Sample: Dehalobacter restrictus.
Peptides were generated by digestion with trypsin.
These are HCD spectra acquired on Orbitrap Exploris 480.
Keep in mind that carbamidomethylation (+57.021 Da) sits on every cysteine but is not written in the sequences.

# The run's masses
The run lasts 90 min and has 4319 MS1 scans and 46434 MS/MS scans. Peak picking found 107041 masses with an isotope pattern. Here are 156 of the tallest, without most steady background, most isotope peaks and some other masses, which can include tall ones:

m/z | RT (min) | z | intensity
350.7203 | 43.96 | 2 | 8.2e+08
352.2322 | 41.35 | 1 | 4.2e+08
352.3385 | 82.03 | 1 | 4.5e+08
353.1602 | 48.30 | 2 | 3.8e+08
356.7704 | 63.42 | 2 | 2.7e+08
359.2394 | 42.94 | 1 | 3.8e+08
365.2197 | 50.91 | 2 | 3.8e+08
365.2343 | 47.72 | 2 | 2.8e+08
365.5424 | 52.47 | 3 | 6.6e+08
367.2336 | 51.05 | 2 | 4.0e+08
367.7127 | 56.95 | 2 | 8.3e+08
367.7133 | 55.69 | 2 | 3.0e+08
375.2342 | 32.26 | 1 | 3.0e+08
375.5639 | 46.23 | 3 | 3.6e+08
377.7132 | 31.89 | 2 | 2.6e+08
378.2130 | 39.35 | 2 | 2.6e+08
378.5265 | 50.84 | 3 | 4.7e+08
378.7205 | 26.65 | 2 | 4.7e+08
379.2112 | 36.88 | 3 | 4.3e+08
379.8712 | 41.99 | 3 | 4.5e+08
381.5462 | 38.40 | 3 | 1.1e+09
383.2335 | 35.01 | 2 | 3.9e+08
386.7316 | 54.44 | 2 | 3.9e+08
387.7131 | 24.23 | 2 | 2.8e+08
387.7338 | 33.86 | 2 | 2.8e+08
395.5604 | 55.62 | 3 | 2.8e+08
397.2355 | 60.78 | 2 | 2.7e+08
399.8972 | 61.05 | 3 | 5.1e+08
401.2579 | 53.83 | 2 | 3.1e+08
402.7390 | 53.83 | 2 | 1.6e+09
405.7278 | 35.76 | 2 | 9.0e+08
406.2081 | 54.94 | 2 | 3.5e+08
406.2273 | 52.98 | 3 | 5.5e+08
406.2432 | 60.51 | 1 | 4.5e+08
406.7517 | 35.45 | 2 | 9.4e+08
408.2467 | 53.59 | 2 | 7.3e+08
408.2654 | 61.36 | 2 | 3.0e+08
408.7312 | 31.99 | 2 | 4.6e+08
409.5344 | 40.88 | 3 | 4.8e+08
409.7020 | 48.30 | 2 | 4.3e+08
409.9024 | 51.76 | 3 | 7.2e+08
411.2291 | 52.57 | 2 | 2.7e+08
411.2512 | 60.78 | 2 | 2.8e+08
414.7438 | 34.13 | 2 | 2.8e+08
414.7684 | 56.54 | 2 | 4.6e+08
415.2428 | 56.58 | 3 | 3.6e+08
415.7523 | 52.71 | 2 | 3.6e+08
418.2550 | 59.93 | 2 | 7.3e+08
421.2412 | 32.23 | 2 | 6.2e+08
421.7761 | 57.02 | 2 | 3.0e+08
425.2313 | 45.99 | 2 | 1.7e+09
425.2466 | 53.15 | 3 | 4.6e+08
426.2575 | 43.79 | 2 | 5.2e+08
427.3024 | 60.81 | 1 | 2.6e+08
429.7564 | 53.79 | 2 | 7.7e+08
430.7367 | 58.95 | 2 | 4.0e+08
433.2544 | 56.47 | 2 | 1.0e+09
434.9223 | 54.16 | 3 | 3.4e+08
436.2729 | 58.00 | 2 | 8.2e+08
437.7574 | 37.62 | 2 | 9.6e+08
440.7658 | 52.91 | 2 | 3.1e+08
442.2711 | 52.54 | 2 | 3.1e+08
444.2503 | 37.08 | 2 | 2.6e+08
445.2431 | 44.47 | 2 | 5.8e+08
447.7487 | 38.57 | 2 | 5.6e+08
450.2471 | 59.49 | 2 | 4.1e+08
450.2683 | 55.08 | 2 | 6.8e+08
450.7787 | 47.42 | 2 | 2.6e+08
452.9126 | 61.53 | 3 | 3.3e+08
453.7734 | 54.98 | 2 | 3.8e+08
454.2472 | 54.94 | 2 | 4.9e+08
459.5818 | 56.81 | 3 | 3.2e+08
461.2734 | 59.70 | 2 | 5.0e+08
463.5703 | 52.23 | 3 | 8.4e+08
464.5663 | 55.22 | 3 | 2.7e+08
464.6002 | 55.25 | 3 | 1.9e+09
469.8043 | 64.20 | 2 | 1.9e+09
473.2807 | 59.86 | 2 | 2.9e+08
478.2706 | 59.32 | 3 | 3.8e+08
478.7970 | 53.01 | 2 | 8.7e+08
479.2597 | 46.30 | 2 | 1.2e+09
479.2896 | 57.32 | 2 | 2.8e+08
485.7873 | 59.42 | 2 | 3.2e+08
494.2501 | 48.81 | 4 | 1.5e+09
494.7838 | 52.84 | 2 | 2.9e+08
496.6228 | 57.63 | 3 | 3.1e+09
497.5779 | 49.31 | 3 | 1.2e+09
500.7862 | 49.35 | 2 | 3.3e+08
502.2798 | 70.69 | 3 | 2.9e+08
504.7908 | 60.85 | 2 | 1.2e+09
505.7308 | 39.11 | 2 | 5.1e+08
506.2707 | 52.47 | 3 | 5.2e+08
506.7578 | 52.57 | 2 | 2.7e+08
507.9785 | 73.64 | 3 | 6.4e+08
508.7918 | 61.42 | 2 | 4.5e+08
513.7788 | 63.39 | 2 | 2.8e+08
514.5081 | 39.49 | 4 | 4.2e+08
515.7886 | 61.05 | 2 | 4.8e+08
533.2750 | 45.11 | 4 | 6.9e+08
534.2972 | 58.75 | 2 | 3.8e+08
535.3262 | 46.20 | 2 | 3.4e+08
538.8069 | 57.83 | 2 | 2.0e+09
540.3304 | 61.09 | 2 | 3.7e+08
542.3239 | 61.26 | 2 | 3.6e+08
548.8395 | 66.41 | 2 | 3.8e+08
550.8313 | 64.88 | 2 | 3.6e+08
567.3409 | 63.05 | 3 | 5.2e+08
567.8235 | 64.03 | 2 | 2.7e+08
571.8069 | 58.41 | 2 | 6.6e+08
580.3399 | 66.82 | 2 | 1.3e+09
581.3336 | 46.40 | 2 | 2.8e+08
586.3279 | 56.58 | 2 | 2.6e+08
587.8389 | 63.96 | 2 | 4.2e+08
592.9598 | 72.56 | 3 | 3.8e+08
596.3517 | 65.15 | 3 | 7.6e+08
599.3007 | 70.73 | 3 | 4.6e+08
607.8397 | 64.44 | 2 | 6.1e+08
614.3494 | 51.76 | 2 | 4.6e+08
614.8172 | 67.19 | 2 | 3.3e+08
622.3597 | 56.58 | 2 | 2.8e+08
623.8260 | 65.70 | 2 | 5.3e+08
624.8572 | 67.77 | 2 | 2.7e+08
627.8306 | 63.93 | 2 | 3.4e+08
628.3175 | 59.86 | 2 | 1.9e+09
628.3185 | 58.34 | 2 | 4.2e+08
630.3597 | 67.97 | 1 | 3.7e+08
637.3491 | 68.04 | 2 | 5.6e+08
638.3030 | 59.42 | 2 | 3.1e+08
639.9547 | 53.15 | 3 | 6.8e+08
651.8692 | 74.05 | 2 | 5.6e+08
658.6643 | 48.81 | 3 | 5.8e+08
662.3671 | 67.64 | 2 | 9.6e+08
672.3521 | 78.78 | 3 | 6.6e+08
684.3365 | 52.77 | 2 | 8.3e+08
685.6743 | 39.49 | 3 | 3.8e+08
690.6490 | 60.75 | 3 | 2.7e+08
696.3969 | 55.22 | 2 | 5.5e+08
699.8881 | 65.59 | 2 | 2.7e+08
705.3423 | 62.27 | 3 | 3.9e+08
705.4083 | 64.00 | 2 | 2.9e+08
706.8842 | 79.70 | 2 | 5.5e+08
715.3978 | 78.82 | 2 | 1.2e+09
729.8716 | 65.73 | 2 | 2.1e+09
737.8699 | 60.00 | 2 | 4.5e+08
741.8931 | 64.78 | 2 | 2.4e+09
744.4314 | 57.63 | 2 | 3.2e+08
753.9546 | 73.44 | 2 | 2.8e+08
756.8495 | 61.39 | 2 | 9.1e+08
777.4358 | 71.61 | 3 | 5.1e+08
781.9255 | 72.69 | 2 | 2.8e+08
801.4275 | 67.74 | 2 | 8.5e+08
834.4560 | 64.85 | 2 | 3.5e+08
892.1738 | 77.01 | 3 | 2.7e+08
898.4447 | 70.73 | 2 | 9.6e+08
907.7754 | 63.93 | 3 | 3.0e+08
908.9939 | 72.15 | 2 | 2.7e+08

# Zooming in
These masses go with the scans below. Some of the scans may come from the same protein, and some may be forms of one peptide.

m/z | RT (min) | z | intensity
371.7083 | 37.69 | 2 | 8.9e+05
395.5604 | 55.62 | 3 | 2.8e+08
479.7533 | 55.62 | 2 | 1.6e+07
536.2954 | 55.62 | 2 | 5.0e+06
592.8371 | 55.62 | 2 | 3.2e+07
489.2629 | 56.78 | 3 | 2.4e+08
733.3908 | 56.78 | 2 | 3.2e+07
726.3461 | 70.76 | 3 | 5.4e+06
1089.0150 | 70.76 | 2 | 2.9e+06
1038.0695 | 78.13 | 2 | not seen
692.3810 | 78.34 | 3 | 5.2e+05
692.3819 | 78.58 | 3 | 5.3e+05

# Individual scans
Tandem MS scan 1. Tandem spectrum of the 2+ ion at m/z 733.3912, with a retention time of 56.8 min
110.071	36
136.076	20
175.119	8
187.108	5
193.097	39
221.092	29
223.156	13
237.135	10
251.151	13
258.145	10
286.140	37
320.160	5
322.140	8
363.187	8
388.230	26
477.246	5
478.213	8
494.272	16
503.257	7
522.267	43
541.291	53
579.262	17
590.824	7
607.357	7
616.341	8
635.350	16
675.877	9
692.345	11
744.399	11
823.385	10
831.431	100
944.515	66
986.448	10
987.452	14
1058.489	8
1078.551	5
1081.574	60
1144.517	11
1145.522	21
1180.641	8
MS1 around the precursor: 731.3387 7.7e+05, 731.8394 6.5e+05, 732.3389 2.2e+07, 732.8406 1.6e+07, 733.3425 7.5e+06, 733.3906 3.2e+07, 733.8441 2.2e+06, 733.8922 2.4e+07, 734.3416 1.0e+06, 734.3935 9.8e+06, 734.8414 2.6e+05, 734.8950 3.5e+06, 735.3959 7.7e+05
Fragment ions:
ion	m/z
y1	175.119
y3	388.230
y4	503.257
y5	616.341
y6	744.399
y7	831.431
y8	944.515
y9	1081.574
y9++	541.291
y10	1180.641
y10++	590.824
y12++	675.877
b3	286.140
b5	522.267
b6	635.350
b10	1078.551
a3	258.145
a5	494.272
a6	607.357
int(HI-CO)	223.156
int(VH)	237.135
int(HI)	251.151
imm(H)	110.071
Peptide: DGLVHISQLDVNR
Reliability: 0.99
Not ruled out: none close
From: Polyribonucleotide nucleotidyltransferase (pnp, A0A857DHG3)
Probably co-isolated: GYVSAYMITDTDK [z=2] - b2 221.092, b3 320.160, y3 363.187, y4 478.213, y5 579.262, y6 692.345, y7 823.385, y8 986.448, y10 1144.517

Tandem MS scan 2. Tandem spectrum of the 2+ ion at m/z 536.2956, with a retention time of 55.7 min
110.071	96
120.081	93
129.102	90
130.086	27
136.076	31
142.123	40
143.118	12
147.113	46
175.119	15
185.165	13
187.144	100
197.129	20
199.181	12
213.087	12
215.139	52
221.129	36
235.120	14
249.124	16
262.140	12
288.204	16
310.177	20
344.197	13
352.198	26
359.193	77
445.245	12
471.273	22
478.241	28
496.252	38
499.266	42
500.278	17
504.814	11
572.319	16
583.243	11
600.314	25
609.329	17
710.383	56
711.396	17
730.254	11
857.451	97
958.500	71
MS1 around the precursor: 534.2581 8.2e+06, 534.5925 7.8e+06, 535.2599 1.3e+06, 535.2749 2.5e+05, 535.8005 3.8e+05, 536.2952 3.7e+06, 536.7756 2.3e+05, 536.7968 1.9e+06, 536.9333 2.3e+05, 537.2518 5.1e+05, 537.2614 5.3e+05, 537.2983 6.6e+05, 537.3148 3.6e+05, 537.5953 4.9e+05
Fragment ions:
ion	m/z
y1	147.113
y2	262.140
y3	359.193
y4	496.252
y6	710.383
y7	857.451
y8	958.500
b2	215.139
y1-H2O	129.102
y1-NH3	130.086
y4-H2O	478.241
b2-H2O	197.129
b3-H2O	344.197
b4-H2O	445.245
a2	187.144
int(PD)	213.087
int(TF-CO)	221.129
int(HP)	235.120
int(TF)	249.124
int(TIH)	352.198
int(FTIH)	499.266
imm(H)	110.071
imm(F)	120.081
Peptide: ITFTIHPDK
Reliability: 0.99
Not ruled out: none close
From: Polyribonucleotide nucleotidyltransferase (pnp, A0A857DHG3)

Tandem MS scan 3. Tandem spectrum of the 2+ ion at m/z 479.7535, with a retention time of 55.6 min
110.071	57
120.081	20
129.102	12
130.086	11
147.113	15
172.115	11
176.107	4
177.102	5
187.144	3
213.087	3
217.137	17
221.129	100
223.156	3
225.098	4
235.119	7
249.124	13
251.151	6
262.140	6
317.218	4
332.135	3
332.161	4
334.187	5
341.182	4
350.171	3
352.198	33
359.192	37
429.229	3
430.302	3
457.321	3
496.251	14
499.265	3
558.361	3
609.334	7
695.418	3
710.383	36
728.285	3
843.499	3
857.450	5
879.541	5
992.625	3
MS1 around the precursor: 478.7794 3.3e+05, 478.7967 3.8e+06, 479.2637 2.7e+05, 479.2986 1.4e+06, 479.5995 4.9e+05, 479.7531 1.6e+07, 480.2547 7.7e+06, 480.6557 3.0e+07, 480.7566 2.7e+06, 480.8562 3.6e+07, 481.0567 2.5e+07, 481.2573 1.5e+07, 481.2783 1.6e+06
Against scan 2, the neutral mass is about 113.08 Da lighter. The two peak together, so the shorter may have broken off the longer in the ion source. The peaks in common include scan 2's y1, y2, y3, y4, y6 and y7.
Fragment ions:
ion	m/z
y1	147.113
y2	262.140
y3	359.192
y4	496.251
y5	609.334
y6	710.383
y7	857.450
y7++	429.229
b2	249.124
b3	350.171
y1-H2O	129.102
y1-NH3	130.086
y3-H2O	341.182
b3-H2O	332.161
a2	221.129
int(PD)	213.087
int(IH-CO)	223.156
int(HP)	235.119
int(IH)	251.151
int(TIH-H2O)	334.187
int(TIH)	352.198
int(FTIH)	499.265
imm(H)	110.071
imm(F)	120.081
Peptide: TFTIHPDK
Reliability: 0.99
Not ruled out: none close
From: Polyribonucleotide nucleotidyltransferase (pnp, A0A857DHG3)

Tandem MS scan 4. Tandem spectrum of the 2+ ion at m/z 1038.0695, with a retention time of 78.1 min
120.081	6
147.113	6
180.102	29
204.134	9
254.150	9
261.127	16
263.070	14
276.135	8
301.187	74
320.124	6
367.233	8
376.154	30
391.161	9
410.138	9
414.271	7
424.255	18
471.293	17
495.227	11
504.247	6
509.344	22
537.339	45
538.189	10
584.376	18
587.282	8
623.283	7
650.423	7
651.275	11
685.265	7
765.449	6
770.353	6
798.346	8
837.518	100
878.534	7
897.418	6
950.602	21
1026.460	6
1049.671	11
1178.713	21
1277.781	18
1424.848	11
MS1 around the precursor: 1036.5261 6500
Fragment ions:
ion	m/z
y1	147.113
y2	204.134
y3	301.187
y4	414.271
y5	471.293
y6	584.376
y9	837.518
y10	950.602
y11	1049.671
y12	1178.713
y13	1277.781
y14	1424.848
b2	261.127
b3	376.154
b6	651.275
b7	798.346
b8	897.418
b9	1026.460
b6-CH4SO	587.282
a6	623.283
a7	770.353
int(PGV)	254.150
int(M(+15.99)D)	263.070
int(FGA)	276.135
int(DFG)	320.124
int(VIPG)	367.233
int(DFGA)	391.161
int(M(+15.99)DF)	410.138
int(PGVLG)	424.255
int(PGVLGL)	537.339
imm(F)	120.081
Peptide: IM(+15.99)DFGAFVEVIPGVLGLPGK
Reliability: 0.99
Not ruled out: none close
From: Polyribonucleotide nucleotidyltransferase (pnp, A0A857DHG3)

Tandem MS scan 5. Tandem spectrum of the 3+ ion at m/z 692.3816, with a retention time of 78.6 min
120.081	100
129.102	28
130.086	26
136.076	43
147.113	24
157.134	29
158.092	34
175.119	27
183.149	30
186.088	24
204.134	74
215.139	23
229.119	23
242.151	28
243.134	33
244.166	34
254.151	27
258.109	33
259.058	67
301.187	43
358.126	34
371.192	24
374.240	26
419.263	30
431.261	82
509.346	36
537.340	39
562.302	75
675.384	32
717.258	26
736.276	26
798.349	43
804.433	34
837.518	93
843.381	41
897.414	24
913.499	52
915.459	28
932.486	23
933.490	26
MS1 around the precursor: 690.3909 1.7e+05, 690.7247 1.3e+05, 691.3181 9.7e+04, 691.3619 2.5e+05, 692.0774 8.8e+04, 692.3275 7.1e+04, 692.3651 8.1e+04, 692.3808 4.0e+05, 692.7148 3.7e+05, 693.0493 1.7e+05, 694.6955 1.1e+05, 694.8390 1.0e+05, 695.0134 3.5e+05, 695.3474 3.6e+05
Same neutral mass as scan 4, at another charge. Recurring here: that scan's b7, b8, y1, y2, y3 and y9.
Fragment ions:
ion	m/z
y1	147.113
y2	204.134
y3	301.187
y9	837.518
y9++	419.263
b7	798.349
b8	897.414
y1-H2O	129.102
y1-NH3	130.086
int(PGV)	254.151
int(PGVLGL)	537.340
imm(F)	120.081
Peptide: IM(+15.99)DFGAFVEVIPGVLGLPGK
Reliability: 0.90
Not ruled out: none close
From: Polyribonucleotide nucleotidyltransferase (pnp, A0A857DHG3)

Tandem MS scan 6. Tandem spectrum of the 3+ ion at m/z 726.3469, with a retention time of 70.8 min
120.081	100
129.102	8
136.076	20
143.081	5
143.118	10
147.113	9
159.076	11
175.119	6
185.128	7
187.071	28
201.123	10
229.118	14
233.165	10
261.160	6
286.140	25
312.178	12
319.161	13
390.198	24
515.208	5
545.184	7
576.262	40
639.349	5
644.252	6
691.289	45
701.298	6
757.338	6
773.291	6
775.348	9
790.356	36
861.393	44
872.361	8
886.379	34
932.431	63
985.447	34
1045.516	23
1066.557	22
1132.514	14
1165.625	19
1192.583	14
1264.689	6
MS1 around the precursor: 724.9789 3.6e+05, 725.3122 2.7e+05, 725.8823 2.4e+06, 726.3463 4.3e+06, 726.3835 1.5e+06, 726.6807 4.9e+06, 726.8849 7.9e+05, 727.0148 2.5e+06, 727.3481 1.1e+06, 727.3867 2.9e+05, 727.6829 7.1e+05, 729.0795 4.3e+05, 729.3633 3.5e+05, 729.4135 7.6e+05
Fragment ions:
ion	m/z
y1	147.113
y3	319.161
y4	390.198
y6	576.262
y7	691.289
y8	790.356
y9	861.393
y10	932.431
y11	1045.516
y12	1192.583
b2	229.118
b6	701.298
b8	886.379
b9	985.447
b10	1132.514
y1-H2O	129.102
a2	201.123
int(AA)	143.081
int(GE-CO)	159.076
int(IA)	185.128
int(GE)	187.071
int(FI-CO)	233.165
int(FI)	261.160
int(AVD)	286.140
imm(F)	120.081
Peptide: IDIEDDGQVFIAAVDGEAGDK
Reliability: 0.99
Not ruled out: none close
From: Polyribonucleotide nucleotidyltransferase (pnp, A0A857DHG3)

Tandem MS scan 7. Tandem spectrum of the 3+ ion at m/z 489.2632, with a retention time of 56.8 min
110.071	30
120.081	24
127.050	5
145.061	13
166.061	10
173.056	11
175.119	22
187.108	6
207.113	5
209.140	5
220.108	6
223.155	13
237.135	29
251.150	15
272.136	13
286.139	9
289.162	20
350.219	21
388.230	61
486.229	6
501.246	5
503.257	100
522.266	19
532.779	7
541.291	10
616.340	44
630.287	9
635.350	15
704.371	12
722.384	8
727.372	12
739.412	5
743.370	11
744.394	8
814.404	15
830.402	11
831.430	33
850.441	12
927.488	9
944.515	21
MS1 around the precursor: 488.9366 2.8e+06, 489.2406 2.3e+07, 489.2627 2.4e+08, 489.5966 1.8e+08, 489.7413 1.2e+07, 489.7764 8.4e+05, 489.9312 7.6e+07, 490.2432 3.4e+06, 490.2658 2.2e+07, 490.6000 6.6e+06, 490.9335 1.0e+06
The same neutral mass as scan 1, in a different charge state and at about the same time. Shared peaks include that scan's y1, y3, y4, y5, y6, y7, y8 and y9++.
Fragment ions:
ion	m/z
y1	175.119
y2	289.162
y3	388.230
y4	503.257
y5	616.340
y6	744.394
y7	831.430
y8	944.515
y9++	541.291
b2	173.056
b3	286.139
b5	522.266
b6	635.350
b7	722.384
b8	850.441
y2-NH3	272.136
y4-NH3	486.229
y6-NH3	727.372
y7-NH3	814.404
y8-NH3	927.488
y9-NH3++	532.779
b7-H2O	704.371
a2	145.061
int(VH-CO)	209.140
int(HI-CO)	223.155
int(VH)	237.135
int(HI)	251.150
int(LVH)	350.219
imm(H)	110.071
Peptide: DGLVHISQLDVNR
Reliability: 0.99
Not ruled out: none close
From: Polyribonucleotide nucleotidyltransferase (pnp, A0A857DHG3)

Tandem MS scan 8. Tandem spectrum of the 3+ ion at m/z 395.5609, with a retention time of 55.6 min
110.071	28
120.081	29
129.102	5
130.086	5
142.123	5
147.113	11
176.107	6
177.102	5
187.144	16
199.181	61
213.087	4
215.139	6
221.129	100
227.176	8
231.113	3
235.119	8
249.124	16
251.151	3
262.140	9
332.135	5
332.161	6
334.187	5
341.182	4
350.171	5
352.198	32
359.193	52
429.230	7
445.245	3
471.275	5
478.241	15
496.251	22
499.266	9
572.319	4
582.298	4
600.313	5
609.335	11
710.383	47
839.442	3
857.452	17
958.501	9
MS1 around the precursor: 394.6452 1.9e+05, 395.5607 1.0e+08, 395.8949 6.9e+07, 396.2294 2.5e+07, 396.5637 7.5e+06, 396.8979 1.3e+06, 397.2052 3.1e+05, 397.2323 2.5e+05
Against scan 2, this peptide measures about 113.08 Da heavier. The two peak together, so the shorter may have broken off the longer in the ion source. Recurring here: scan 2's y1, y2, y3, y4, y6, y7 and y8.
Fragment ions:
ion	m/z
y1	147.113
y2	262.140
y3	359.193
y4	496.251
y5	609.335
y6	710.383
y7	857.452
y7++	429.230
y8	958.501
b2	227.176
y1-H2O	129.102
y1-NH3	130.086
y3-H2O	341.182
y4-H2O	478.241
y7-H2O	839.442
a2	199.181
int(IT-CO)	187.144
int(PD)	213.087
int(IT)	215.139
int(TF-CO)	221.129
int(TF-H2O)	231.113
int(HP)	235.119
int(TF)	249.124
int(IH)	251.151
int(TFT-H2O)	332.161
int(TIH-H2O)	334.187
int(TFT)	350.171
int(TIH)	352.198
int(FTIH)	499.266
imm(H)	110.071
imm(F)	120.081
Peptide: IITFTIHPDK
Reliability: 0.99
Not ruled out: none close
From: Polyribonucleotide nucleotidyltransferase (pnp, A0A857DHG3)

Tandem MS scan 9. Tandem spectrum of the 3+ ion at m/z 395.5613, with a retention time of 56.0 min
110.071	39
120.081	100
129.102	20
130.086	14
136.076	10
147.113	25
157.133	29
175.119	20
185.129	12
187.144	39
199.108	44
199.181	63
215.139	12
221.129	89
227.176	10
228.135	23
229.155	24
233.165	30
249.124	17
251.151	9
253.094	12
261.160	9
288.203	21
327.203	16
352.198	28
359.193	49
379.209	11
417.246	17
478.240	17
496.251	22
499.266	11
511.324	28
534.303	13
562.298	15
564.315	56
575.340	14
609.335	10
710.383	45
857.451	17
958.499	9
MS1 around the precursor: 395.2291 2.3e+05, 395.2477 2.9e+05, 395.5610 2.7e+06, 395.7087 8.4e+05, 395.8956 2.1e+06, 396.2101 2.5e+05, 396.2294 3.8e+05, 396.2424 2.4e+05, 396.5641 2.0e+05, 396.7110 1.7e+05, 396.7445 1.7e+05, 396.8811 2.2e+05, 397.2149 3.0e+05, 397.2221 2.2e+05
Same precursor as scan 8 and at about the same time. The peaks in common include scan 8's b2, y1, y3, y4, y5, y6, y7 and y8.
Fragment ions:
ion	m/z
y1	147.113
y3	359.193
y4	496.251
y5	609.335
y6	710.383
y7	857.451
y8	958.499
b2	227.176
y1-H2O	129.102
y1-NH3	130.086
y4-H2O	478.240
a2	199.181
int(TIH)	352.198
int(FTIH)	499.266
imm(H)	110.071
imm(F)	120.081
Peptide: IITFTIHPDK
Reliability: 0.99
Not ruled out: none close
From: Polyribonucleotide nucleotidyltransferase (pnp, A0A857DHG3)

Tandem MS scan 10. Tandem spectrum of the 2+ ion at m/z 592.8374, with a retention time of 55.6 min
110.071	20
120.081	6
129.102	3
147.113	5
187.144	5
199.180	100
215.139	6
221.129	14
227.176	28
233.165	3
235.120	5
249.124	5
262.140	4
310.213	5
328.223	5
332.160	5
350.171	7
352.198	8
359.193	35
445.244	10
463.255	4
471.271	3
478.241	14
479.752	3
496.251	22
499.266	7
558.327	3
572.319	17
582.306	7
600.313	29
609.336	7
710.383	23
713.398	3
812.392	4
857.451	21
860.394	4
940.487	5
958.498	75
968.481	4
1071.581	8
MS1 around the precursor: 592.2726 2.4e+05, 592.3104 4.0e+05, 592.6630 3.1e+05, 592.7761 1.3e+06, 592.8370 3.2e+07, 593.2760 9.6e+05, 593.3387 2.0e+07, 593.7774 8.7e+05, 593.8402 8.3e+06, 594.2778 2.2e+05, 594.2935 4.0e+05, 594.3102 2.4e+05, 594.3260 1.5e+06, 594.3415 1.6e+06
The same neutral mass as scan 8, in a different charge state and at about the same time. Shared peaks include that scan's y1, y2, y3, y4, y5, y6, y7 and y8.
Fragment ions:
ion	m/z
y1	147.113
y2	262.140
y3	359.193
y4	496.251
y5	609.336
y6	710.383
y7	857.451
y8	958.498
y8++	479.752
y9	1071.581
b2	227.176
b3	328.223
y1-H2O	129.102
y4-H2O	478.241
y8-H2O	940.487
b3-H2O	310.213
b5-H2O	558.327
a2	199.180
int(IT-CO)	187.144
int(IT)	215.139
int(TF-CO)	221.129
int(HP)	235.120
int(TF)	249.124
int(TFT-H2O)	332.160
int(TFT)	350.171
int(TIH)	352.198
int(ITFT)	463.255
int(FTIH)	499.266
imm(H)	110.071
imm(F)	120.081
Peptide: IITFTIHPDK
Reliability: 0.99
Not ruled out: none close
From: Polyribonucleotide nucleotidyltransferase (pnp, A0A857DHG3)

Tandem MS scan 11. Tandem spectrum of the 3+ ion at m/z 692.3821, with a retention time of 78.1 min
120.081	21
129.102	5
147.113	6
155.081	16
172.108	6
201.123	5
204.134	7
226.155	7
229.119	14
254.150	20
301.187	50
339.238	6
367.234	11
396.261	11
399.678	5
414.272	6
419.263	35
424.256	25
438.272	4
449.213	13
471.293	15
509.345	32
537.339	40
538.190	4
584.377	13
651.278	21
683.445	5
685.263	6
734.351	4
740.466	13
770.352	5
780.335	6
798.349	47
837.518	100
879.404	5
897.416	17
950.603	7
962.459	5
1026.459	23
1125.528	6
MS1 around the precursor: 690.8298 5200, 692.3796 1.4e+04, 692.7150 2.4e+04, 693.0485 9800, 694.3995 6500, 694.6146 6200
The same neutral mass as scan 4, in a different charge state and at about the same time. Shared peaks include that scan's y1, y2, y3, y4, y5, y6, y9 and y10.
Fragment ions:
ion	m/z
y1	147.113
y2	204.134
y3	301.187
y4	414.272
y5	471.293
y6	584.377
y7	683.445
y8	740.466
y9	837.518
y9++	419.263
y10	950.603
b6	651.278
b7	798.349
b8	897.416
b9	1026.459
b10	1125.528
y1-H2O	129.102
y4-H2O	396.261
b7-CH4SO	734.351
b7-H2O	780.335
b8-H2O	879.404
b9-CH4SO	962.459
a7	770.352
int(PG)	155.081
int(VE-CO)	201.123
int(VE)	229.119
int(PGV)	254.150
int(VIPG)	367.234
int(PGVLG)	424.256
int(PGVLGL)	537.339
imm(F)	120.081
Peptide: IM(+15.99)DFGAFVEVIPGVLGLPGK
Reliability: 0.98
Not ruled out: none close
From: Polyribonucleotide nucleotidyltransferase (pnp, A0A857DHG3)

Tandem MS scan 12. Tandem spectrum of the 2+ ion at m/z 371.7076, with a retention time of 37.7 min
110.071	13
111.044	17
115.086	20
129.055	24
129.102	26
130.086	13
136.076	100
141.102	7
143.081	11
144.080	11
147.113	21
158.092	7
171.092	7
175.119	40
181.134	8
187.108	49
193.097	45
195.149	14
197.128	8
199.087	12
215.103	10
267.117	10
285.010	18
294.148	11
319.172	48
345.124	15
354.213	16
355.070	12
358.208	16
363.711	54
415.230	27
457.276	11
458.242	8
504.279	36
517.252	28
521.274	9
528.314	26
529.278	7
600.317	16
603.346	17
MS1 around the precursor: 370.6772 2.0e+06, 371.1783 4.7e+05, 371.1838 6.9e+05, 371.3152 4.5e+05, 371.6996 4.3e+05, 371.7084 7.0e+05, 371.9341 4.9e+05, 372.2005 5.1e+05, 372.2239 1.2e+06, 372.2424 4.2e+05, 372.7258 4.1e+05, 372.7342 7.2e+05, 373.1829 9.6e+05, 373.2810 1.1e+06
Fragment ions:
ion	m/z
y1	147.113
y4	358.208
y5	415.230
y6	528.314
b2	215.103
y1-H2O	129.102
y1-NH3	130.086
b6-H2O	521.274
a2	187.108
Peptide: DVIGPGGK
Reliability: 0.80
Not ruled out: none close
From: Polyribonucleotide nucleotidyltransferase (pnp, A0A857DHG3), if the peptide is right

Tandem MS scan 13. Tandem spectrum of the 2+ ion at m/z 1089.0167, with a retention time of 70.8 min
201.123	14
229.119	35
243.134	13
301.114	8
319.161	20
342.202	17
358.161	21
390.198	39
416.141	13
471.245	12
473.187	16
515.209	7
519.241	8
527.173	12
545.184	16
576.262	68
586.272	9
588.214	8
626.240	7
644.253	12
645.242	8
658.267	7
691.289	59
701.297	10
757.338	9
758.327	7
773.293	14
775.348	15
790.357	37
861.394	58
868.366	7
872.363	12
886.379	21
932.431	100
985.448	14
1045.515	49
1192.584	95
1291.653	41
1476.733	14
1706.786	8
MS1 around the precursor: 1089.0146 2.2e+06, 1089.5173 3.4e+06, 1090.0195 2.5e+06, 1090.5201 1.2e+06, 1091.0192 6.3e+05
Same neutral mass as scan 6, in a different charge state and at about the same time. Shared peaks include that scan's y4, y6, y7, y8, y9, y10, y11 and y12.
Fragment ions:
ion	m/z
y3	319.161
y4	390.198
y5	519.241
y6	576.262
y7	691.289
y8	790.357
y9	861.394
y10	932.431
y11	1045.515
y12	1192.584
y13	1291.653
y15	1476.733
y17	1706.786
b2	229.119
b3	342.202
b4	471.245
b5	586.272
b6	701.297
b7	758.327
b8	886.379
b9	985.448
b8-H2O	868.366
a2	201.123
int(IE)	243.134
int(DGQ)	301.114
int(DIE)	358.161
int(DDGQ)	416.141
int(DIED)	473.187
Peptide: IDIEDDGQVFIAAVDGEAGDK
Reliability: 0.99
Not ruled out: none close
From: Polyribonucleotide nucleotidyltransferase (pnp, A0A857DHG3)

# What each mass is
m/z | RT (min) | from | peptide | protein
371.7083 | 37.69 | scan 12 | DVIGPGGK (uncertain) | pnp, if the peptide is right
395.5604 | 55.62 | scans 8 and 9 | IITFTIHPDK | pnp
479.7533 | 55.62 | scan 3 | TFTIHPDK | pnp
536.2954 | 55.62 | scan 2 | ITFTIHPDK | pnp
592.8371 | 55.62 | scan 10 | IITFTIHPDK | pnp
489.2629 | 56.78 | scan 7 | DGLVHISQLDVNR | pnp
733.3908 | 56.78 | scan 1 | DGLVHISQLDVNR | pnp
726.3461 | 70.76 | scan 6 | IDIEDDGQVFIAAVDGEAGDK | pnp
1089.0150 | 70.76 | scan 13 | IDIEDDGQVFIAAVDGEAGDK | pnp
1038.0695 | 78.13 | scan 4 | IM(+15.99)DFGAFVEVIPGVLGLPGK | pnp
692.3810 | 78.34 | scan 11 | IM(+15.99)DFGAFVEVIPGVLGLPGK | pnp
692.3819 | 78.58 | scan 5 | IM(+15.99)DFGAFVEVIPGVLGLPGK | pnp

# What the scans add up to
- Scans 1, 2, 3, 4, 5, 6, 7, 8, 9, 10, 11 and 13: 6 peptides of Polyribonucleotide nucleotidyltransferase (pnp, A0A857DHG3). These scans cover residues 560-569, 592-612 and 637-669 of its 712 residues. Scan 12 may belong here too.